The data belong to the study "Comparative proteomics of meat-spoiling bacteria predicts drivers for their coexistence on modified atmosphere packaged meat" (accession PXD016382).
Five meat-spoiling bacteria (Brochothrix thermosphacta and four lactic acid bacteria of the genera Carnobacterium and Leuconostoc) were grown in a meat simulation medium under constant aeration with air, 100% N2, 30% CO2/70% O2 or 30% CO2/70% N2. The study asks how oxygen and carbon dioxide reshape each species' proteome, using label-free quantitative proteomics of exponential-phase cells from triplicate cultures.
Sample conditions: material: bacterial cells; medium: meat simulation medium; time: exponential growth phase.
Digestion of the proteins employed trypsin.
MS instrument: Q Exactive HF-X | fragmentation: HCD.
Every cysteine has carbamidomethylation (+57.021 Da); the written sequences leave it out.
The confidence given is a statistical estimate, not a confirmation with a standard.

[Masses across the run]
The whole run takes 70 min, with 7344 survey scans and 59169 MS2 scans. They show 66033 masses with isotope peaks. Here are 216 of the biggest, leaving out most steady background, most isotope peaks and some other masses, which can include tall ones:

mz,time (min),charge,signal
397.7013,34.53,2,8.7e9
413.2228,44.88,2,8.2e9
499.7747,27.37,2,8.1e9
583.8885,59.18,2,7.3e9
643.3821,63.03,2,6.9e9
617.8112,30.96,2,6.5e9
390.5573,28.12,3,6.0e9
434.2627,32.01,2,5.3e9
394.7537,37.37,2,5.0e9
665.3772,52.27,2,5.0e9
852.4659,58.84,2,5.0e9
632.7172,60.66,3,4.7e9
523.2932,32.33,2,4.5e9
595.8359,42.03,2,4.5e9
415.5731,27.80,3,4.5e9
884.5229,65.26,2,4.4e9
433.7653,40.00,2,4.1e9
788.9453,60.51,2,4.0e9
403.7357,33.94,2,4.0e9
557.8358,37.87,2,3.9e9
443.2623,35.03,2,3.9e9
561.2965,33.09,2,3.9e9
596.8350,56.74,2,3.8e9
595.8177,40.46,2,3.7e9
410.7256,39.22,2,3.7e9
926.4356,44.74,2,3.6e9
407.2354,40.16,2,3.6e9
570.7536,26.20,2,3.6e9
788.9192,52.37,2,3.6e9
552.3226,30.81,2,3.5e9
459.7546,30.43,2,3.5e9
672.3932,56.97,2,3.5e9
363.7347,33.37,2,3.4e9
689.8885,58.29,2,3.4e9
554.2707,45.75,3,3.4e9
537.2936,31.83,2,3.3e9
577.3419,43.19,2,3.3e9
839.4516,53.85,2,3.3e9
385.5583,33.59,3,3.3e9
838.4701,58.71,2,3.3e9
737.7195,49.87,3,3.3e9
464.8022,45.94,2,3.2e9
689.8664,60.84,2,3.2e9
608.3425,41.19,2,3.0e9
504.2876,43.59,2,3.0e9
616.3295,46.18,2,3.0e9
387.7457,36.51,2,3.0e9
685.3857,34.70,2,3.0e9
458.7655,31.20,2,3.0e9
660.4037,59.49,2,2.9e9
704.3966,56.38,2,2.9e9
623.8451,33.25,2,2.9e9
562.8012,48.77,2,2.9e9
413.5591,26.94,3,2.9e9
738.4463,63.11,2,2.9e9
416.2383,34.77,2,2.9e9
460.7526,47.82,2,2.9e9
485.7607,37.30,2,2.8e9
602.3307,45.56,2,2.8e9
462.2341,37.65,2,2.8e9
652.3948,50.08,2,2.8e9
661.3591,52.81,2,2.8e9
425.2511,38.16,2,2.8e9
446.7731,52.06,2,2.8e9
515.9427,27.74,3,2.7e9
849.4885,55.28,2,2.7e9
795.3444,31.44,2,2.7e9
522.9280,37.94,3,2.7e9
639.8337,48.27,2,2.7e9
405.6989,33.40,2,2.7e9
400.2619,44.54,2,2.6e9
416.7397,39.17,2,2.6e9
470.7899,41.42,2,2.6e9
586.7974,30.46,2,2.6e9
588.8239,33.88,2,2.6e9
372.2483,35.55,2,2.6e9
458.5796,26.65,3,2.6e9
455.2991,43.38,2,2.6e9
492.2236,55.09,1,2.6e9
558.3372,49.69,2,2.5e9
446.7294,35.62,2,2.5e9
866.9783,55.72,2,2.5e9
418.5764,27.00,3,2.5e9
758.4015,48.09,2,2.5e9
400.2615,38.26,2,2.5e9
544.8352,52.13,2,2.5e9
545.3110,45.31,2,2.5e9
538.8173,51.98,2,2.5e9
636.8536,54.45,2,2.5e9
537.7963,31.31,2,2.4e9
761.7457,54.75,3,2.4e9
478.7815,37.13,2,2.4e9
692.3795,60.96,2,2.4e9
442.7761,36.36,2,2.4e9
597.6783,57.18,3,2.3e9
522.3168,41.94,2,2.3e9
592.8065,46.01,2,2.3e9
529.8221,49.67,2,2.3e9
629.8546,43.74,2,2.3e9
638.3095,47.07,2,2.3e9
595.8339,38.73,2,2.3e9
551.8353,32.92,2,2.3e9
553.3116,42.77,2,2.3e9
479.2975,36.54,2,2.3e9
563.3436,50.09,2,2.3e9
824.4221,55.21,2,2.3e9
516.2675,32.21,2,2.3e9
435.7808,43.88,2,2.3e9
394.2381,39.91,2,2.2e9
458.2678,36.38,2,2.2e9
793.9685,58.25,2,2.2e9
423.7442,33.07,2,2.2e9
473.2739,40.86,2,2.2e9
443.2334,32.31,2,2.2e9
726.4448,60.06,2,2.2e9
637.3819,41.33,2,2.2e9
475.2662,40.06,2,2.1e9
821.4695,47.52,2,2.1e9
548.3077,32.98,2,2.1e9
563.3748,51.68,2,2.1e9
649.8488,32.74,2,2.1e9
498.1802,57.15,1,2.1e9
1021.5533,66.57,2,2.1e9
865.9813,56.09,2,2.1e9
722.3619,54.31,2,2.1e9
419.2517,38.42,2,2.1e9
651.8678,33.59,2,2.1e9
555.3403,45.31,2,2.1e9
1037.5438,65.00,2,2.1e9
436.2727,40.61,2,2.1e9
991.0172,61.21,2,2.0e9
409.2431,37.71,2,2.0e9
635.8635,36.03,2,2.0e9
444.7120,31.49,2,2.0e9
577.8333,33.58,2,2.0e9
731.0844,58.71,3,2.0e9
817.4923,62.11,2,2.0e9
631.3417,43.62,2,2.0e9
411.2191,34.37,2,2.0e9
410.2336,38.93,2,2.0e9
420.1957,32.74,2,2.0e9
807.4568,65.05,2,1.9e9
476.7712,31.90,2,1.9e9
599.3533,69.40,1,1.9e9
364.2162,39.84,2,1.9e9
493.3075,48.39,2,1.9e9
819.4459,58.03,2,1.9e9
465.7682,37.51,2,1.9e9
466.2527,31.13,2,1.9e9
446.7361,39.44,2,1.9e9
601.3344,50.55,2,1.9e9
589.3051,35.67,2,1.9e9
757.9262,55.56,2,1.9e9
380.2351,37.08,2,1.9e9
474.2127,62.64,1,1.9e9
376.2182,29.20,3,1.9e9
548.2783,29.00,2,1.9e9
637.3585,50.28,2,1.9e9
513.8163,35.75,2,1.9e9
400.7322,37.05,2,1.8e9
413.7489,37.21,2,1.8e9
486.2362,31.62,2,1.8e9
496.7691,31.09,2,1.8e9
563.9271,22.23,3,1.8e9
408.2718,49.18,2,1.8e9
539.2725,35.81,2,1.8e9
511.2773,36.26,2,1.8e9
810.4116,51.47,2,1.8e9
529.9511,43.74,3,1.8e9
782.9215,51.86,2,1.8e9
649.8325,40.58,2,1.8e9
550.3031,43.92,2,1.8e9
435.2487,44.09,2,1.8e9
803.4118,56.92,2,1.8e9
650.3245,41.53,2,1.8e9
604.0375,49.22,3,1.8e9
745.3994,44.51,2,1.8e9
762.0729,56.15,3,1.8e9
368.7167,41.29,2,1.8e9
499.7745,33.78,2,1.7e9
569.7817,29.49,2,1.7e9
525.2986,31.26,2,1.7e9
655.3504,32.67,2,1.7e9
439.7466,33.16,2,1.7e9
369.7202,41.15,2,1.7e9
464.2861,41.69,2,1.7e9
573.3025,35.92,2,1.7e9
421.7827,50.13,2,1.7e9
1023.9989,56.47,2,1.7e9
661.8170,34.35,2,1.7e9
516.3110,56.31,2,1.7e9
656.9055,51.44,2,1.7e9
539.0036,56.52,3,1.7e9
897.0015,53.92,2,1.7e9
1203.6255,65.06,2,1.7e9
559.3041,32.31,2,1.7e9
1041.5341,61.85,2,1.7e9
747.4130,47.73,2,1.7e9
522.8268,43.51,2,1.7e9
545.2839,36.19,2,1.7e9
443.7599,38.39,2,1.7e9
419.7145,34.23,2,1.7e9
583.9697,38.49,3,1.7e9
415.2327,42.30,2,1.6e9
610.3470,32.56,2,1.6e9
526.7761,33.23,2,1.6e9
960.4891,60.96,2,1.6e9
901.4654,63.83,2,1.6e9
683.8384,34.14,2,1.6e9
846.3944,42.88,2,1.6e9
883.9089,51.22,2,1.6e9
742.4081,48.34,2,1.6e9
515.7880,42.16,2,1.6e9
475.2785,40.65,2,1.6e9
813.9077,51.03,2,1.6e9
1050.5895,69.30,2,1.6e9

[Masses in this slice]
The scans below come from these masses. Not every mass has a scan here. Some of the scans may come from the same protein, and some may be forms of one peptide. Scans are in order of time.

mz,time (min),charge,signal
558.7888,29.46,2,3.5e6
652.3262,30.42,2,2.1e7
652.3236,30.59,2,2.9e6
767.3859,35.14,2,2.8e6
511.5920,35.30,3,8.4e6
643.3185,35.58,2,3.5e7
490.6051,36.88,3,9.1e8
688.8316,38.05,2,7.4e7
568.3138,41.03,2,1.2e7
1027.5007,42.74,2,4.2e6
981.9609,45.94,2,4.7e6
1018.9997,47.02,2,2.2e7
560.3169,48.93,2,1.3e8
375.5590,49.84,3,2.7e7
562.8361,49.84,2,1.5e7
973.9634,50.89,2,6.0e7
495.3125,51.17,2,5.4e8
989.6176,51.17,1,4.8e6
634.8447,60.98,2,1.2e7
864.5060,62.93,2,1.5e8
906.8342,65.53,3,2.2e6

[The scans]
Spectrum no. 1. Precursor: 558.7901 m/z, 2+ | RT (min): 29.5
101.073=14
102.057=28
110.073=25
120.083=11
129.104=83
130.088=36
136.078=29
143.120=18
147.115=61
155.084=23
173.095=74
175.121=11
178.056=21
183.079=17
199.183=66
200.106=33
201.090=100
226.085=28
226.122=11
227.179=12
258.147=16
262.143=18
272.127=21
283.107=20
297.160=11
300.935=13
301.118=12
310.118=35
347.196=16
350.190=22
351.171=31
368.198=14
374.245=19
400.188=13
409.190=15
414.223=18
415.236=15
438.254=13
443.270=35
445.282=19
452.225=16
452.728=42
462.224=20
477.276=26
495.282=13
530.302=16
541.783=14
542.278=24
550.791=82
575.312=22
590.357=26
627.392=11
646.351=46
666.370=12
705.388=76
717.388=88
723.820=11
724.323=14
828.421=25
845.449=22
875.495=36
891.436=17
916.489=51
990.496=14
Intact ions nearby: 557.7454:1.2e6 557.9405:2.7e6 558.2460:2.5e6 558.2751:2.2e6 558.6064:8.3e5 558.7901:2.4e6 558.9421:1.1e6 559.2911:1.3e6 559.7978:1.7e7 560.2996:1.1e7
Peak identities: y1 +K = 147.115; y3 +AE = 347.196; y4 +D = 462.224; y5 +L = 575.312; y6 +A = 646.351; y7 +A = 717.388; y8 +Q = 845.449; y9 +A = 916.489; b2 +AE = 201.090; b3 +A = 272.127; b4 +Q = 400.188; y1-H2O = 129.104; y1-NH3 = 130.088; y2-H2O = 258.147; y7-H2O 2+ = 350.190; y8-NH3 = 828.421; y8-H2O 2+ = 414.223; b2-H2O = 183.079; a2 = 173.095; imm Q = 101.073; imm E = 102.057
First choice: AEAQAALDAEK (confidence 0.99)

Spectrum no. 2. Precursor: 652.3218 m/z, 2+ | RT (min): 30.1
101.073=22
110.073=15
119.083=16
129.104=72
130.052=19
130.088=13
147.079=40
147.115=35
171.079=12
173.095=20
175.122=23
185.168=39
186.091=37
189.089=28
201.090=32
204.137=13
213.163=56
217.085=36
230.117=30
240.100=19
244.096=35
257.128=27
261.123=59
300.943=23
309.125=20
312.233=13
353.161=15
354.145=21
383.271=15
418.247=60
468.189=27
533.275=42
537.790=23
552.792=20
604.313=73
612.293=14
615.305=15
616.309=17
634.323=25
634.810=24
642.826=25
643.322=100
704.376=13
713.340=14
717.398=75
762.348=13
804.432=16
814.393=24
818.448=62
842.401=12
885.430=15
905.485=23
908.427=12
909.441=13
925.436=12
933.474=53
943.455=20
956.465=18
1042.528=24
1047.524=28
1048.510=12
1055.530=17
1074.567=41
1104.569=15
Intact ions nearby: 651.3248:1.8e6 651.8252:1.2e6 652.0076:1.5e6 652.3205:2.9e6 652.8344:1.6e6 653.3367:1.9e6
Peak identities: y1 +R = 175.122; y4 +GSV = 418.247; y5 +D = 533.275; y6 +A = 604.313; y7 +L = 717.398; y8 +T = 818.448; y9 +N[+0.9840] = 933.474; y10 +N = 1047.524; b2 +QG = 186.091; b3 +A = 257.128; b3-NH3 = 240.100; b4-H2O = 353.161; b4-NH3 = 354.145; b5-H2O = 468.189; a1 = 101.073; precursor-H2O 2+ = 643.322; int ADG = 244.096
First choice: QGANN[+0.9840]TLADGSVR (confidence 0.99)

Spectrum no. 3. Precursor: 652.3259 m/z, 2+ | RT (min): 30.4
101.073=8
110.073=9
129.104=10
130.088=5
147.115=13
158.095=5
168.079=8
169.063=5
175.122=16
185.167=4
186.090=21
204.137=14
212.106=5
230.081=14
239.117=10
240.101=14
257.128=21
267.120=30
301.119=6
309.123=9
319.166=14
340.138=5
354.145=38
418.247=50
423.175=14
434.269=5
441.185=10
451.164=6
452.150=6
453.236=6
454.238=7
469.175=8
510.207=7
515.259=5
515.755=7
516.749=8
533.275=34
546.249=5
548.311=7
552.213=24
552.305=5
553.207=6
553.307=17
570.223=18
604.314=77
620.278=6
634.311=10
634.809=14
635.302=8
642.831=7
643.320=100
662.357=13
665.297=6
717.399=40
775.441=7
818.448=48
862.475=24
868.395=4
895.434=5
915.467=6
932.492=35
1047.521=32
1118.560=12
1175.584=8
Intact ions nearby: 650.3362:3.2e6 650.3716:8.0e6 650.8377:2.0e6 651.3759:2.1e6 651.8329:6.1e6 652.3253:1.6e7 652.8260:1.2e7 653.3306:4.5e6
Same precursor as scan 2 and at about the same time. A modification may sit on another residue here, which would move the fragments between the two sites. The peaks in common include that scan's b3, y1, y4, y5, y6, y7, y8 and y10.
Peak identities: y1 +R = 175.122; y4 +GSV = 418.247; y5 +D = 533.275; y6 +A = 604.314; y7 +L = 717.399; y8 +T = 818.448; y9 +N = 932.492; y10 +N[+0.9840] = 1047.521; y11 +A = 1118.560; y12 +G = 1175.584; b2 +QG = 186.090; b3 +A = 257.128; y5-H2O = 515.259; y9-NH3 = 915.467; y10-NH3 2+ = 515.755; b2-H2O = 168.079; b2-NH3 = 169.063; b3-H2O = 239.117; b3-NH3 = 240.101; b4-H2O = 354.145; b5-NH3 = 469.175; b6-NH3 = 570.223; b9-H2O = 868.395; a1 = 101.073; a2 = 158.095; precursor-H2O 2+ = 643.320; int N[+0.9840]N = 230.081; int AN[+0.9840]N = 301.119
First choice: QGAN[+0.9840]NTLADGSVR (confidence 0.95)

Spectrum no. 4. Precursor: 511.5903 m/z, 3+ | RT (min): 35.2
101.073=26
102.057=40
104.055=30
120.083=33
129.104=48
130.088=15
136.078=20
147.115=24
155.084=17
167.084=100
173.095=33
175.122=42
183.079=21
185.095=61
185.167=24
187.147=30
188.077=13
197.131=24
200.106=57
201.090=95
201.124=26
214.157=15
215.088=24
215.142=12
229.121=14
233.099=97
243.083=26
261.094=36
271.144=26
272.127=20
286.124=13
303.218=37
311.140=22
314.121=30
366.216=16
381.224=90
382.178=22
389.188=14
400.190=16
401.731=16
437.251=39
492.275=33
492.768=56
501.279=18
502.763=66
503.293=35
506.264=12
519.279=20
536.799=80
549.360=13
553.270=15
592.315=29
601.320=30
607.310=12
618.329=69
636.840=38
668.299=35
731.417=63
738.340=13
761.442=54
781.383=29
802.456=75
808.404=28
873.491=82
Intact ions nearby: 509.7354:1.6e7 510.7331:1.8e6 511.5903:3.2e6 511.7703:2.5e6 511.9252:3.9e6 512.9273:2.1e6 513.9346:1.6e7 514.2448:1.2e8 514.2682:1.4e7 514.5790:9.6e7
Peak identities: y1 +R = 175.122; y2 +K = 303.218; y5 +DAE = 618.329; y6 +L = 731.417; y7 +A = 802.456; y7 2+ = 401.731; y8 +A = 873.491; y8 2+ = 437.251; y9 2+ +Q = 501.279; y10 2+ +A = 536.799; y11 2+ +E = 601.320; y12 2+ +A = 636.840; b2 +EM = 261.094; y9-H2O 2+ = 492.275; y9-NH3 2+ = 492.768; y11-H2O 2+ = 592.315; b2-H2O = 243.083; b3-H2O = 314.121; a1 = 102.057; a2 = 233.099; int AE-CO = 173.095; int AE-H2O = 183.079; int AQ = 200.106; int AE = 201.090; int LD-CO = 201.124; int LD = 229.121; int AQA = 271.144; int AEA = 272.127; int AEAQ = 400.190; imm Q = 101.073; imm M = 104.055
First choice: EMAEAQAALDAEKR (confidence 0.99)

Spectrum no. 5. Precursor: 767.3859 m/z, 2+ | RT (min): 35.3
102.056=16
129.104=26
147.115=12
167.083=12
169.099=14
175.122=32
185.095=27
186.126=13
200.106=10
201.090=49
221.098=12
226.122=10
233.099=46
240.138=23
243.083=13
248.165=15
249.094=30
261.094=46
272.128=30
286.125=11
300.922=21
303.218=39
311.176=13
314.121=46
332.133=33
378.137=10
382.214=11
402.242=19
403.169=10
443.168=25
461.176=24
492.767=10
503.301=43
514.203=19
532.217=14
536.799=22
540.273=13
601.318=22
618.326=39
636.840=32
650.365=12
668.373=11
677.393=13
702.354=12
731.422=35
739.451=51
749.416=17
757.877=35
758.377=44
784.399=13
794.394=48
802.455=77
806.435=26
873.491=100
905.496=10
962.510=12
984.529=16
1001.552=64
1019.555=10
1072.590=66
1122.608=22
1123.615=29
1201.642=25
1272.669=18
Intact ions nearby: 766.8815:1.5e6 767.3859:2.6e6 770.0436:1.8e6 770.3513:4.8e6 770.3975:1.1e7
Peak identities: y1 +R = 175.122; y2 +K = 303.218; y4 +AE = 503.301; y5 +D = 618.326; y6 +L = 731.422; y7 +A = 802.455; y8 +A = 873.491; y9 +Q = 1001.552; y10 +A = 1072.590; y10 2+ = 536.799; y11 +E = 1201.642; y11 2+ = 601.318; y12 +A = 1272.669; y12 2+ = 636.840; b2 +EM = 261.094; b3 +A = 332.133; b4 +E = 461.176; b5 +A = 532.217; y9-NH3 = 984.529; y9-NH3 2+ = 492.767; b2-H2O = 243.083; b3-H2O = 314.121; b4-H2O = 443.168; b5-H2O = 514.203; a1 = 102.056; a2 = 233.099; precursor-H2O 2+ = 757.877; precursor-NH3 2+ = 758.377; int AQ = 200.106; int AE = 201.090; int AEA = 272.128; int MAEA = 403.169
First choice: EMAEAQAALDAEKR as its M+1 isotope (confidence 0.99)

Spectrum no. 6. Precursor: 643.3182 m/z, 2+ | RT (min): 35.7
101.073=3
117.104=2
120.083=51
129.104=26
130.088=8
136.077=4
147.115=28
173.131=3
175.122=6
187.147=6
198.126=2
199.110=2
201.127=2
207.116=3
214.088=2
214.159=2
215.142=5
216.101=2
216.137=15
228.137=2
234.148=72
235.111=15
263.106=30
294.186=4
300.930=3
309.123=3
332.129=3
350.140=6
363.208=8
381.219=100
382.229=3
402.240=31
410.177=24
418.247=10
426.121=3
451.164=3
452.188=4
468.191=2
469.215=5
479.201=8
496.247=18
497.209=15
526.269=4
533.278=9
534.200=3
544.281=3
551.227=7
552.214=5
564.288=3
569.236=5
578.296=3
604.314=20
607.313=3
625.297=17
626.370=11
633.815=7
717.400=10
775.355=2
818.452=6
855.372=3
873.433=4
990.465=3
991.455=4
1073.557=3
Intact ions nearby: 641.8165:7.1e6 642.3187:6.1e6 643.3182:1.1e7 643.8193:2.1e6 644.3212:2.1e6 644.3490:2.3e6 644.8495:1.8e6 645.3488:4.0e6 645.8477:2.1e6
Compared with scan 2, the neutral mass is about 18.01 Da lighter. Recurring here: scan 2's y1, y4, y5, y6, y7 and y8.
Peak identities: y1 +R = 175.122; y4 +GSV = 418.247; y5 +D = 533.278; y6 +A = 604.314; y7 +L = 717.400; y8 +T = 818.452; b5 = 468.191; b6 +T = 569.236; b5-NH3 = 451.164; b6-H2O = 551.227; b6-NH3 = 552.214; imm Q = 101.073
First choice: [-17.0265]-QGANNTLADGSVR (confidence 0.90)

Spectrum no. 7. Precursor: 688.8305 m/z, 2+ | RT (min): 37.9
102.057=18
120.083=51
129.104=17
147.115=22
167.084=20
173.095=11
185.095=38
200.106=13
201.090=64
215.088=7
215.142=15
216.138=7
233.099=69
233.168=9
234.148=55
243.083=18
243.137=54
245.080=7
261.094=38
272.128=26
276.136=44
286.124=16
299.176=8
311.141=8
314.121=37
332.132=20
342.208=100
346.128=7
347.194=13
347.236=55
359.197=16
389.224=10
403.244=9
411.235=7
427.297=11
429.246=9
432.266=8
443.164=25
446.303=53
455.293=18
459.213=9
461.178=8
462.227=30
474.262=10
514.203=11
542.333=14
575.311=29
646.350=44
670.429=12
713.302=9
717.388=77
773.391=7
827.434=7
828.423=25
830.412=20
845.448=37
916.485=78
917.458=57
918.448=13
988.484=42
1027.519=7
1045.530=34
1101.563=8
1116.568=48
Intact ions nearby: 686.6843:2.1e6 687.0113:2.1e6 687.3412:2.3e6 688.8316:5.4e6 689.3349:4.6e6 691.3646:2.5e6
Against scan 4, the neutral mass is about 156.10 Da lighter. Recurring here: that scan's b2. Moved by the same mass: scan 4's y2 to 147.115 (y1 here), y5 to 462.227 (y4 here), y6 to 575.311 (y5 here), y7 to 646.350 (y6 here), y8 to 717.388 (y7 here).
Peak identities: y1 +K = 147.115; y3 +AE = 347.194; y4 +D = 462.227; y5 +L = 575.311; y6 +A = 646.350; y7 +A = 717.388; y7 2+ = 359.197; y8 +Q = 845.448; y9 +A = 916.485; y10 +E = 1045.530; y11 +A = 1116.568; b2 +EM = 261.094; b3 +A = 332.132; b4 +E = 461.178; y1-H2O = 129.104; y8-H2O = 827.434; y8-NH3 = 828.423; y10-H2O = 1027.519; b2-H2O = 243.083; b3-H2O = 314.121; b4-H2O = 443.164; b5-H2O = 514.203; b7-H2O = 713.302; a1 = 102.057; a2 = 233.099; int AE-CO = 173.095; int AQ = 200.106; int AE = 201.090; int AEA = 272.128
First choice: EMAEAQAALDAEK (confidence 0.99)

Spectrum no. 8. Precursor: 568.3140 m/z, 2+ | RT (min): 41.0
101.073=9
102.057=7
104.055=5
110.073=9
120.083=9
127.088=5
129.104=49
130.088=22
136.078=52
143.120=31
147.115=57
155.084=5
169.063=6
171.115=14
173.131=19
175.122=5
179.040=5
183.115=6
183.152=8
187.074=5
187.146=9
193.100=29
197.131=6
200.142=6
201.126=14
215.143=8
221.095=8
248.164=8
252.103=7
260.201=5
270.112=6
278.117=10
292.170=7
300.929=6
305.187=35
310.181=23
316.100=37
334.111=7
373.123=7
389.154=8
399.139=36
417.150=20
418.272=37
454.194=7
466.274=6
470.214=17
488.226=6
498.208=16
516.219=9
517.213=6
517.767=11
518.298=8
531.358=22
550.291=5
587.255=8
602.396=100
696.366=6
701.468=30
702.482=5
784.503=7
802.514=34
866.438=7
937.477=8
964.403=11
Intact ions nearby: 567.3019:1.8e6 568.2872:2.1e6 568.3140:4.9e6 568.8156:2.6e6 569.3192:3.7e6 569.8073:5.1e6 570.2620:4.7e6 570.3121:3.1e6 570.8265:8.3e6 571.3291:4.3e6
Peak identities: y1 +K = 147.115; y2 +T = 248.164; y3 +G = 305.187; y4 +L = 418.272; y5 +I = 531.358; y6 +A = 602.396; y7 +V = 701.468; y8 +T = 802.514; b2 +EG = 187.074; b3 +M[+15.9949] = 334.111; y1-H2O = 129.104; y1-NH3 = 130.088; y8-H2O = 784.503; y9-H2O 2+ = 466.274; b2-H2O = 169.063; b3-CH4SO = 270.112; b3-H2O = 316.100; b4-H2O = 417.150; b5-H2O = 516.219; b6-H2O = 587.255; a1 = 102.057; int VA-CO = 143.120; int VA = 171.115; int TV-CO = 173.131; int TV-H2O = 183.115; int TV = 201.126; imm M = 104.055
First choice: EGM[+15.9949]TVAILGTK (confidence 0.99)

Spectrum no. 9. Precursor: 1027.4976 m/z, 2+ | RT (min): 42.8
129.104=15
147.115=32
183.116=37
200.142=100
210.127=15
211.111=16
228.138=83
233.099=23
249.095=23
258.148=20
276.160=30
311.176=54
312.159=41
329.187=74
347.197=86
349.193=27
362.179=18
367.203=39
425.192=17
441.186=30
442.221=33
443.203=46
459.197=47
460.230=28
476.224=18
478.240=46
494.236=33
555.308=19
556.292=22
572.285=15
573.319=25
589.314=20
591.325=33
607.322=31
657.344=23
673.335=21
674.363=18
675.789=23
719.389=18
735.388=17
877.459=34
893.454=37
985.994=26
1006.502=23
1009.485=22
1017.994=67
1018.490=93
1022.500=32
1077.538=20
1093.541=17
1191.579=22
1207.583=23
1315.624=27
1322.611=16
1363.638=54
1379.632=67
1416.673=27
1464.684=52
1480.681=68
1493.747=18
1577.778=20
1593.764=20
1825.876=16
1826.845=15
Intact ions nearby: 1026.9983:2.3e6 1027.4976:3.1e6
Peak identities: y1 +K = 147.115; y2 +E = 276.160; y3 +A = 347.197; y4 +M[+15.9949] = 494.236; y5 +L = 607.322; y6 +Q = 735.388; y8 +SA = 893.454; y9 +E = 1022.500; y10 +A = 1093.541; y11 +N = 1207.583; y12 +D = 1322.611; y13 +G = 1379.632; y14 +T = 1480.681; y15 +L = 1593.764; b2 +QV = 228.138; b3 +T = 329.187; b4 +M = 460.230; b5 +L = 573.319; b6 +T = 674.363; y1-H2O = 129.104; y2-H2O = 258.148; y4-H2O = 476.224; y5-H2O = 589.314; b2-H2O = 210.127; b2-NH3 = 211.111; b3-H2O = 311.176; b3-NH3 = 312.159; b4-H2O = 442.221; b4-NH3 = 443.203; b5-H2O = 555.308; b5-NH3 = 556.292; b6-NH3 = 657.344; a2 = 200.142; precursor-H2O 2+ = 1017.994; precursor-NH3 2+ = 1018.490; int TM = 233.099
First choice: QVTMLTGDNAESAQLM[+15.9949]AEK as its M+1 isotope (confidence 0.99)

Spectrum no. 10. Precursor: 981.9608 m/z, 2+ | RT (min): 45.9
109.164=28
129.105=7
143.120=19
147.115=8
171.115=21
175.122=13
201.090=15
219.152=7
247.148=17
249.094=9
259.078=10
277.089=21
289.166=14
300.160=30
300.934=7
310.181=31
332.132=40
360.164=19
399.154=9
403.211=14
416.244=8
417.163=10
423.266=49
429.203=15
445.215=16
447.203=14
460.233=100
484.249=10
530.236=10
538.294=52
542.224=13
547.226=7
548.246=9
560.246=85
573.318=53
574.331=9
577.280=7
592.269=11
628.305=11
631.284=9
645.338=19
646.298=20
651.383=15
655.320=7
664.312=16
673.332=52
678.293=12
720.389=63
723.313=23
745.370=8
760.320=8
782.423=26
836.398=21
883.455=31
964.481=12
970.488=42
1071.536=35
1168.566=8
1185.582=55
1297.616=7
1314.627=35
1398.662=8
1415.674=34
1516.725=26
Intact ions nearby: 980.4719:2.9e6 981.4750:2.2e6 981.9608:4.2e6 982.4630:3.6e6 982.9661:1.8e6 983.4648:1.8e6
Peak identities: y1 +R = 175.122; y2 +N = 289.166; y3 +N = 403.211; y4 +G = 460.233; y5 +L = 573.318; y6 +F = 720.389; y7 +Y = 883.455; y8 +S = 970.488; y9 +T = 1071.536; y10 +N = 1185.582; y11 +E = 1314.627; y12 +T = 1415.674; y13 +T = 1516.725; b2 +GL = 171.115; b3 +E = 300.160; b5 +M[+15.9949]T = 548.246; b5-CH4SO = 484.249; b5-H2O = 530.236; b6-H2O = 631.284; a2 = 143.120; int M[+15.9949]T = 249.094; int EM[+15.9949]-H2O = 259.078; int EM[+15.9949] = 277.089
First choice: GLEM[+15.9949]TTENTSYFLGNNR (confidence 0.99)

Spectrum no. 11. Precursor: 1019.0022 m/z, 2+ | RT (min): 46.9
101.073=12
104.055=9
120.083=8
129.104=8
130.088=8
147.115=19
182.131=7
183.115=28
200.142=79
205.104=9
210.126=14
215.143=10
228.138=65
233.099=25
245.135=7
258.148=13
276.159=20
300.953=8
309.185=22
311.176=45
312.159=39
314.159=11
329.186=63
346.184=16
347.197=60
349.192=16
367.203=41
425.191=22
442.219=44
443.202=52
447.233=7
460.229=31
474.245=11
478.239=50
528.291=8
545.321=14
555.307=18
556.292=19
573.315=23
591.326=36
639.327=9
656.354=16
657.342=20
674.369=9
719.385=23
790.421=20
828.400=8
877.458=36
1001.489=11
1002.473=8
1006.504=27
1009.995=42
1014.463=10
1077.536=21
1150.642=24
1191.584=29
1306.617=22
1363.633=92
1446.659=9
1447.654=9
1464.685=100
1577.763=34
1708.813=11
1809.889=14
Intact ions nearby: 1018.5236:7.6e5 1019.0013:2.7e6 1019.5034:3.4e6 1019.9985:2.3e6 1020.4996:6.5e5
Peak identities: y1 +K = 147.115; y2 +E = 276.159; y3 +A = 347.197; y4 +M = 478.239; y5 +L = 591.326; y6 +Q = 719.385; y7 +A = 790.421; y8 +S = 877.458; y9 +E = 1006.504; y10 +A = 1077.536; y11 +N = 1191.584; y12 +D = 1306.617; y13 +G = 1363.633; y14 +T = 1464.685; y15 +L = 1577.763; y16 +M = 1708.813; b2 +QV = 228.138; b3 +T = 329.186; b4 +M = 460.229; b5 +L = 573.315; b6 +T = 674.369; y1-H2O = 129.104; y1-NH3 = 130.088; y2-H2O = 258.148; y14-NH3 = 1447.654; b2-H2O = 210.126; b3-H2O = 311.176; b3-NH3 = 312.159; b4-H2O = 442.219; b4-NH3 = 443.202; b5-H2O = 555.307; b5-NH3 = 556.292; b6-H2O = 656.354; b6-NH3 = 657.342; b8-H2O = 828.400; b10-NH3 = 1014.463; a1 = 101.073; a2 = 200.142; a5 = 545.321; precursor-H2O 2+ = 1009.995; int TM-CO = 205.104; int LT = 215.143; int TM = 233.099; int ML = 245.135; int TML = 346.184; int TMLT = 447.233; imm M = 104.055
First choice: QVTMLTGDNAESAQLMAEK (confidence 0.99)

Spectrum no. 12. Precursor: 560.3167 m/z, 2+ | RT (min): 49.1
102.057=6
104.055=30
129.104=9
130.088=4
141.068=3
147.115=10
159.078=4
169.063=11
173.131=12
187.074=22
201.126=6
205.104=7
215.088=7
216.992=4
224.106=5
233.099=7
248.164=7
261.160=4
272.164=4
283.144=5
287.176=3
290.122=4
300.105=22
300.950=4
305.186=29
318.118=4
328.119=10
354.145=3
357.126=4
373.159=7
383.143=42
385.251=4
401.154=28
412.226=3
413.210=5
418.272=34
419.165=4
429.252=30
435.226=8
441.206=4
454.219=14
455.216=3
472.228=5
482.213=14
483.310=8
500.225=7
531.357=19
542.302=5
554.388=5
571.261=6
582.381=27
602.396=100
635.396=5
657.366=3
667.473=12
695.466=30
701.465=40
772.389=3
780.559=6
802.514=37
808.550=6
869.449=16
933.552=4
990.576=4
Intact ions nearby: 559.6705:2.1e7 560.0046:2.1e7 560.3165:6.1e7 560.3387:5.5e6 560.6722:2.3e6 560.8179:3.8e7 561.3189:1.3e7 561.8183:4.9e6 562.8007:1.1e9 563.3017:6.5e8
Against scan 8, this peptide measures about 15.99 Da lighter. The peaks in common include that scan's y1, y2, y3, y4, y5, y6, y7 and y8. Shifted by that mass: scan 8's b3 to 318.118.
Peak identities: y1 +K = 147.115; y2 +T = 248.164; y3 +G = 305.186; y4 +L = 418.272; y5 +I = 531.357; y6 +A = 602.396; y7 +V = 701.465; y8 +T = 802.514; y9 +M = 933.552; y10 +G = 990.576; b2 +EG = 187.074; b3 +M = 318.118; b4 +T = 419.165; y1-H2O = 129.104; y1-NH3 = 130.088; y3-H2O = 287.176; b2-H2O = 169.063; b3-H2O = 300.105; b4-H2O = 401.154; b5-H2O = 500.225; b6-H2O = 571.261; a1 = 102.057; a2 = 159.078; a3 = 290.122; int TV-CO = 173.131; int TV = 201.126; int MT-CO = 205.104; int MT-H2O = 215.088; int MT = 233.099; int TVA = 272.164; int TVAI = 385.251; imm M = 104.055
First choice: EGMTVAILGTK (confidence 0.99)

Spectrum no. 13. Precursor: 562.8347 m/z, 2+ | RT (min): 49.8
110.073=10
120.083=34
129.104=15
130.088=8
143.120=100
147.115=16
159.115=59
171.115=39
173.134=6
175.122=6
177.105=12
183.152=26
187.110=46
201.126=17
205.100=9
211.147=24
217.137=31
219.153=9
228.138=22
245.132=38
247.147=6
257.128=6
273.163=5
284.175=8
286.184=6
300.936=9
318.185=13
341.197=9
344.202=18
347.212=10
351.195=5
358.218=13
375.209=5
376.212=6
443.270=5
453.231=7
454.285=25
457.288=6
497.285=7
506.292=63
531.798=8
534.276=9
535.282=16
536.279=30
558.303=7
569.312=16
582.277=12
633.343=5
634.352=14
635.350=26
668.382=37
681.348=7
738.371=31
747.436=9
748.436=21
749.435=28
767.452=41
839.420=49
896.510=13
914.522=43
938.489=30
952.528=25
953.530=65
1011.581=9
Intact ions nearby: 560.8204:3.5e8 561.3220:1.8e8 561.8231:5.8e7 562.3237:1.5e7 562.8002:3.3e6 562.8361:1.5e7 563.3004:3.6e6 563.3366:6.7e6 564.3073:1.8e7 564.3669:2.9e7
Peak identities: y1 +K = 147.115; y2 +H = 284.175; y3 +G = 341.197; y4 +I = 454.285; y5 +D = 569.312; y6 +V = 668.382; y7 +V = 767.452; y8 +F = 914.522; y9 +P = 1011.581; y9 2+ = 506.292; b2 +LP = 211.147; b3 +F = 358.218; b4 +V = 457.288; y1-H2O = 129.104; y1-NH3 = 130.088; y7-H2O = 749.435; y8-H2O = 896.510; y9-H2O 2+ = 497.285; a2 = 183.152; int PFV = 344.202; int PFVV = 443.270; int PFVVD = 558.303; imm H = 110.073; imm F = 120.083
First choice: LPFVVDIGHK (confidence 0.99)
Probably mixed in: SVVTGVEMFR, charge 2, m/z 562.80; its peaks: y1 = 175.122; b2 = 187.110; y3 = 453.231; y4 = 582.277; y5 = 681.348; y6 = 738.371; y7 = 839.420; y8 = 938.489

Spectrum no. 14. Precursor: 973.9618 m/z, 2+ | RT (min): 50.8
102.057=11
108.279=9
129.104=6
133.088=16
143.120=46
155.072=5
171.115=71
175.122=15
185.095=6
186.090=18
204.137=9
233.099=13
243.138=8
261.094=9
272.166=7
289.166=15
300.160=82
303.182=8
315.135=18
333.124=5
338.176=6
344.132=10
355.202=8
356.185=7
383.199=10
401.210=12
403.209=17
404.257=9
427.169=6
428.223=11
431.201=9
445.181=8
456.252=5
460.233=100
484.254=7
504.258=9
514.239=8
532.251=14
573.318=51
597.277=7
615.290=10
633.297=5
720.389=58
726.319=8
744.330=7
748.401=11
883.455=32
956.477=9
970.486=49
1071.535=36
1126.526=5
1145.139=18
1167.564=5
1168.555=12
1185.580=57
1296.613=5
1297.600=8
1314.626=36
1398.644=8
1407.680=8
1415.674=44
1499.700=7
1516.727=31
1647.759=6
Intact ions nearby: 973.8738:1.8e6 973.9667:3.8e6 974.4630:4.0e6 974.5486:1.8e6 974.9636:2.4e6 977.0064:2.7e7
Against scan 10, the neutral mass is about 16.00 Da lighter. Shared peaks include scan 10's y6, y7, y8, y9, y10, y11, y12 and y13. Shifted by that mass: that scan's b5 to 532.251.
Peak identities: y1 +R = 175.122; y2 +N = 289.166; y3 +N = 403.209; y4 +G = 460.233; y5 +L = 573.318; y6 +F = 720.389; y7 +Y = 883.455; y8 +S = 970.486; y9 +T = 1071.535; y10 +N = 1185.580; y11 +E = 1314.626; y12 +T = 1415.674; y13 +T = 1516.727; y14 +M = 1647.759; b2 +GL = 171.115; b3 +E = 300.160; b4 +M = 431.201; b5 +T = 532.251; b6 +T = 633.297; y10-H2O = 1167.564; y10-NH3 = 1168.555; y11-H2O = 1296.613; y11-NH3 = 1297.600; y12-NH3 = 1398.644; y13-NH3 = 1499.700; b5-H2O = 514.239; b6-H2O = 615.290; b7-H2O = 744.330; a2 = 143.120; a3 = 272.166; a5 = 504.258; int MT = 233.099; int LE = 243.138; int EM = 261.094; imm E = 102.057
First choice: GLEMTTENTSYFLGNNR (confidence 0.99)

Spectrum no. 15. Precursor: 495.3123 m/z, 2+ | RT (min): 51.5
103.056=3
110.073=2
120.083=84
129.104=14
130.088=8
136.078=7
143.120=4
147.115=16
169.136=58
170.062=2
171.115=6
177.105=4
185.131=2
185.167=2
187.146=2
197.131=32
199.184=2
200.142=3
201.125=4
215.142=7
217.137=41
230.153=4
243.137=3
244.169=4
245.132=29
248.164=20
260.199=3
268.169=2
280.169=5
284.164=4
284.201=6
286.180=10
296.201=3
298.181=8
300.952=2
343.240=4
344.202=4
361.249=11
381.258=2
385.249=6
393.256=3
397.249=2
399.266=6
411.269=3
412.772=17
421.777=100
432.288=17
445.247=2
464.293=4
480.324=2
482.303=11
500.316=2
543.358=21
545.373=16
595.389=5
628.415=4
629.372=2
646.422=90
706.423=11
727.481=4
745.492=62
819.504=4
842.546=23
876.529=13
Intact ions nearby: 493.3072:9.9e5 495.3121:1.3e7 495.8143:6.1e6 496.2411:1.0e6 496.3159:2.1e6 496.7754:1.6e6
Peak identities: y1 +K = 147.115; y2 +T = 248.164; y3 +L = 361.249; y4 +A = 432.288; y5 +I = 545.373; y6 +T = 646.422; y7 +V = 745.492; y8 +P = 842.546; y8 2+ = 421.777; b2 +FP = 245.132; b3 +V = 344.202; b4 +T = 445.247; b6 +IA = 629.372; y1-H2O = 129.104; y1-NH3 = 130.088; y2-H2O = 230.153; y3-H2O = 343.240; y6-H2O = 628.415; y7-H2O = 727.481; y8-H2O 2+ = 412.772; a2 = 217.137; int PV-CO = 169.136; int IA = 185.131; int TI-CO = 187.146; int PV = 197.131; int VT = 201.125; int TI = 215.142; int TIA-H2O = 268.169; int PVT-H2O = 280.169; int TIA = 286.180; int PVT = 298.181; int VTIA = 385.249; int TIAL = 399.266; int PVTIA = 482.303; int PVTIAL = 595.389; imm F = 120.083
First choice: FPVTIALTK (confidence 0.99)
Probably mixed in: LGLYPSVLK, charge 2, m/z 495.31; its peaks: b2 = 171.115; y2 = 260.199; b3 = 284.201; y5 = 543.358; y6 = 706.423; y7 = 819.504; y8 = 876.529

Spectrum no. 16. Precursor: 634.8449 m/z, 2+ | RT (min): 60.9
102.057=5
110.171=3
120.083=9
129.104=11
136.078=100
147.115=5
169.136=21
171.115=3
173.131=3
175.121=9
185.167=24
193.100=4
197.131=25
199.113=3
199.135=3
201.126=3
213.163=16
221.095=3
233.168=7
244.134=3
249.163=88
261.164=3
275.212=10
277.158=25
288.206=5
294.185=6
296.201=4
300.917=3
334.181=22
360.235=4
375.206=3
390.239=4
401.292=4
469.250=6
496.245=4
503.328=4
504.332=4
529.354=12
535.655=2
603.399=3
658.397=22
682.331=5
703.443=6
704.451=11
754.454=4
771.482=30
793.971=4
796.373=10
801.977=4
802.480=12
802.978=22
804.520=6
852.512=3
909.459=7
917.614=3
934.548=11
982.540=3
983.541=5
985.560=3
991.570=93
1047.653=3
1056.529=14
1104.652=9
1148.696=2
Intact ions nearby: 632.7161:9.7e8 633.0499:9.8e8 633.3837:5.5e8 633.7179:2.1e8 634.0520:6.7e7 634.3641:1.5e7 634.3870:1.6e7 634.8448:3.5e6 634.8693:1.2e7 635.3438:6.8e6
Peak identities: y1 +K = 147.115; y2 +F = 294.185; y4 +SD = 496.245; y5 +W = 682.331; y6 +N = 796.373; y7 +I = 909.459; y8 +F = 1056.529; b2 +VL = 213.163; b3 +F = 360.235; y1-H2O = 129.104; y2-NH3 = 277.158; a2 = 185.167; imm F = 120.083
First choice: VLFINWSDFK (confidence 0.99)

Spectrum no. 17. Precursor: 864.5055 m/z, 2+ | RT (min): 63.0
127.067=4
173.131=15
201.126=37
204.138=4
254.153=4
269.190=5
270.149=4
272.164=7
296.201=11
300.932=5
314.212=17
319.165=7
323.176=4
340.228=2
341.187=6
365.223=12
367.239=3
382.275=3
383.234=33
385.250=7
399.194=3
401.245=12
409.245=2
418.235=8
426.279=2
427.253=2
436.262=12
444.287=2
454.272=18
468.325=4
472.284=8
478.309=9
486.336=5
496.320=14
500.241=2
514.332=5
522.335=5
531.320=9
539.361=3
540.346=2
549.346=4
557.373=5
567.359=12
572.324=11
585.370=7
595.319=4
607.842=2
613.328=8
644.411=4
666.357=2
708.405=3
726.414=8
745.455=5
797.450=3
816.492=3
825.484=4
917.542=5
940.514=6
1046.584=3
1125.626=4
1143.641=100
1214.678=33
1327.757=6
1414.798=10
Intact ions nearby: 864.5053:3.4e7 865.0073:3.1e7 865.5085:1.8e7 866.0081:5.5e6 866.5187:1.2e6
Peak identities: y2 +GK = 204.138; y3 +D = 319.165; y4 +V = 418.235; y5 +I = 531.320; y6 +L = 644.411; y7 +T = 745.455; y8 +A = 816.492; y9 +T = 917.542; y10 +E = 1046.584; y11 +P = 1143.641; y11 2+ = 572.324; y12 +A = 1214.678; y12 2+ = 607.842; y13 +L = 1327.757; y14 +S = 1414.798; b2 +SL = 201.126; b3 +L = 314.212; b4 +S = 401.245; b5 +L = 514.332; b6 +A = 585.370; y11-H2O = 1125.626; b3-H2O = 296.201; b4-H2O = 383.234; b5-H2O = 496.320; b6-H2O = 567.359; a2 = 173.131; a5 = 486.336; a6 = 557.373; int SLA-H2O = 254.153; int SLA = 272.164; int LSLA = 385.250; int APET = 399.194; int PETAT = 500.241; int PETATL = 613.328
First choice: SLLSLAPETATLIVDGK (confidence 0.99)

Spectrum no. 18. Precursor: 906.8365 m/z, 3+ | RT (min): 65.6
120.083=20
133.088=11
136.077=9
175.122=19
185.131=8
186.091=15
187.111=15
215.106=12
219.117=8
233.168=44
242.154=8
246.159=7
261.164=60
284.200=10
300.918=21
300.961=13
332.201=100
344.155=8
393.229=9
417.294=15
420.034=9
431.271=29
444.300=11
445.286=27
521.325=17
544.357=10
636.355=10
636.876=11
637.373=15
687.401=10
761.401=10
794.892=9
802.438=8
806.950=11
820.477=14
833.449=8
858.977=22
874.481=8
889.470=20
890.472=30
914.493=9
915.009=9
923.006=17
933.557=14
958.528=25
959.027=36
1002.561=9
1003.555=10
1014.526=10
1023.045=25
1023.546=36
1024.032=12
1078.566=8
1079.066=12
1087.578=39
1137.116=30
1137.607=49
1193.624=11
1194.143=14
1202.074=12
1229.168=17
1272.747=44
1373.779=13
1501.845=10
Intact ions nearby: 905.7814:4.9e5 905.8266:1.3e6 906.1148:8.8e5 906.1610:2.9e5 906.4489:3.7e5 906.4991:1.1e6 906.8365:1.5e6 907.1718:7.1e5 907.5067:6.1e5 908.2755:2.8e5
Peak identities: y1 +R = 175.122; y2 +A = 246.159; y3 +F = 393.229; y4 +K = 521.325; y5 +D = 636.355; y7 +AI = 820.477; y8 +L = 933.557; y11 +PLE = 1272.747; y11 2+ = 636.876; y12 +T = 1373.779; y12 2+ = 687.401; y13 +Q = 1501.845; y15 2+ +SQ = 858.977; y16 2+ +Q = 923.006; y17 2+ +A = 958.528; y18 2+ +E = 1023.045; y19 2+ +E = 1087.578; y20 2+ +V = 1137.116; y22 2+ +AL = 1229.168; b2 +IF = 261.164; b3 +A = 332.201; b4 +L = 445.286; b5 +V = 544.357; b7 +EE = 802.438; y14-NH3 2+ = 806.950; y16-NH3 2+ = 914.493; y18-NH3 2+ = 1014.526; y19-H2O 2+ = 1078.566; y19-NH3 2+ = 1079.066; a2 = 233.168; a4 = 417.294; int AL = 185.131; int FA = 219.117; int ALV = 284.200; int FALV = 431.271; imm F = 120.083; y11 2+ isotope = 637.373; y17 2+ isotope = 959.027; y18 2+ isotope = 1023.546
First choice: IFALVEEAQSQQTPLELAIDKFAR as its M+1 isotope (confidence 0.99)

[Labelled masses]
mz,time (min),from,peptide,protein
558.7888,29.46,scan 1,AEAQAALDAEK,oxaAA
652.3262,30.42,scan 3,QGAN[+0.9840]NTLADGSVR,Probable cadmium-transporting ATPase (A0A1D2KXA6)
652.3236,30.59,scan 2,QGANN[+0.9840]TLADGSVR,Probable cadmium-transporting ATPase (A0A1D2KXA6)
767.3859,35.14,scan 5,EMAEAQAALDAEKR as its M+1 isotope,oxaAA
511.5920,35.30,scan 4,EMAEAQAALDAEKR,oxaAA
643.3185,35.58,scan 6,[-17.0265]-QGANNTLADGSVR,Probable cadmium-transporting ATPase (A0A1D2KXA6)
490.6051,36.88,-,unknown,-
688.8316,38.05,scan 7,EMAEAQAALDAEK,oxaAA
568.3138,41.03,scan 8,EGM[+15.9949]TVAILGTK,Probable cadmium-transporting ATPase (A0A1D2KXA6)
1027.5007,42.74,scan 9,QVTMLTGDNAESAQLM[+15.9949]AEK as its M+1 isotope,Probable cadmium-transporting ATPase (A0A1D2KXA6)
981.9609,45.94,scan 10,GLEM[+15.9949]TTENTSYFLGNNR,Probable cadmium-transporting ATPase (A0A1D2KXA6)
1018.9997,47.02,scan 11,QVTMLTGDNAESAQLMAEK,Probable cadmium-transporting ATPase (A0A1D2KXA6)
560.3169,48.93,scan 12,EGMTVAILGTK,Probable cadmium-transporting ATPase (A0A1D2KXA6)
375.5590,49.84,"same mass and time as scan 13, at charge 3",LPFVVDIGHK,Probable cadmium-transporting ATPase (A0A1D2KXA6)
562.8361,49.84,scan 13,LPFVVDIGHK,Probable cadmium-transporting ATPase (A0A1D2KXA6)
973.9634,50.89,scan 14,GLEMTTENTSYFLGNNR,Probable cadmium-transporting ATPase (A0A1D2KXA6)
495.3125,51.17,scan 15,FPVTIALTK,YcxB-like protein domain-containing protein (A0A2X0S337)
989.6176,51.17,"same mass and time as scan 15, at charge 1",FPVTIALTK,YcxB-like protein domain-containing protein (A0A2X0S337)
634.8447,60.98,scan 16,VLFINWSDFK,YcxB-like protein domain-containing protein (A0A2X0S337)
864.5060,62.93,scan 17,SLLSLAPETATLIVDGK,Probable cadmium-transporting ATPase (A0A1D2KXA6)
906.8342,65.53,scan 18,IFALVEEAQSQQTPLELAIDKFAR as its M+1 isotope,Probable cadmium-transporting ATPase (A0A1D2KXA6)

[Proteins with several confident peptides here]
- Scans 1, 4, 5 and 7: 3 peptides of Membrane protein insertase YidC (oxaAA, A0A2X0SB37). These scans cover residues 259-272 of its 295 residues.
- Scans 2, 3, 6, 8, 9, 10, 11, 12, 13, 14, 17 and 18: 7 peptides of Probable cadmium-transporting ATPase (CNY62_07140, A0A1D2KXA6). These scans cover residues 191-207, 290-313, 448-460, 466-482, 503-513, 544-562 and 635-644 of its 713 residues.
- Scans 15 and 16: 2 peptides of YcxB-like protein domain-containing protein (BTBSAS_100010, A0A2X0S337). These scans cover residues 93-101 and 112-121 of its 174 residues.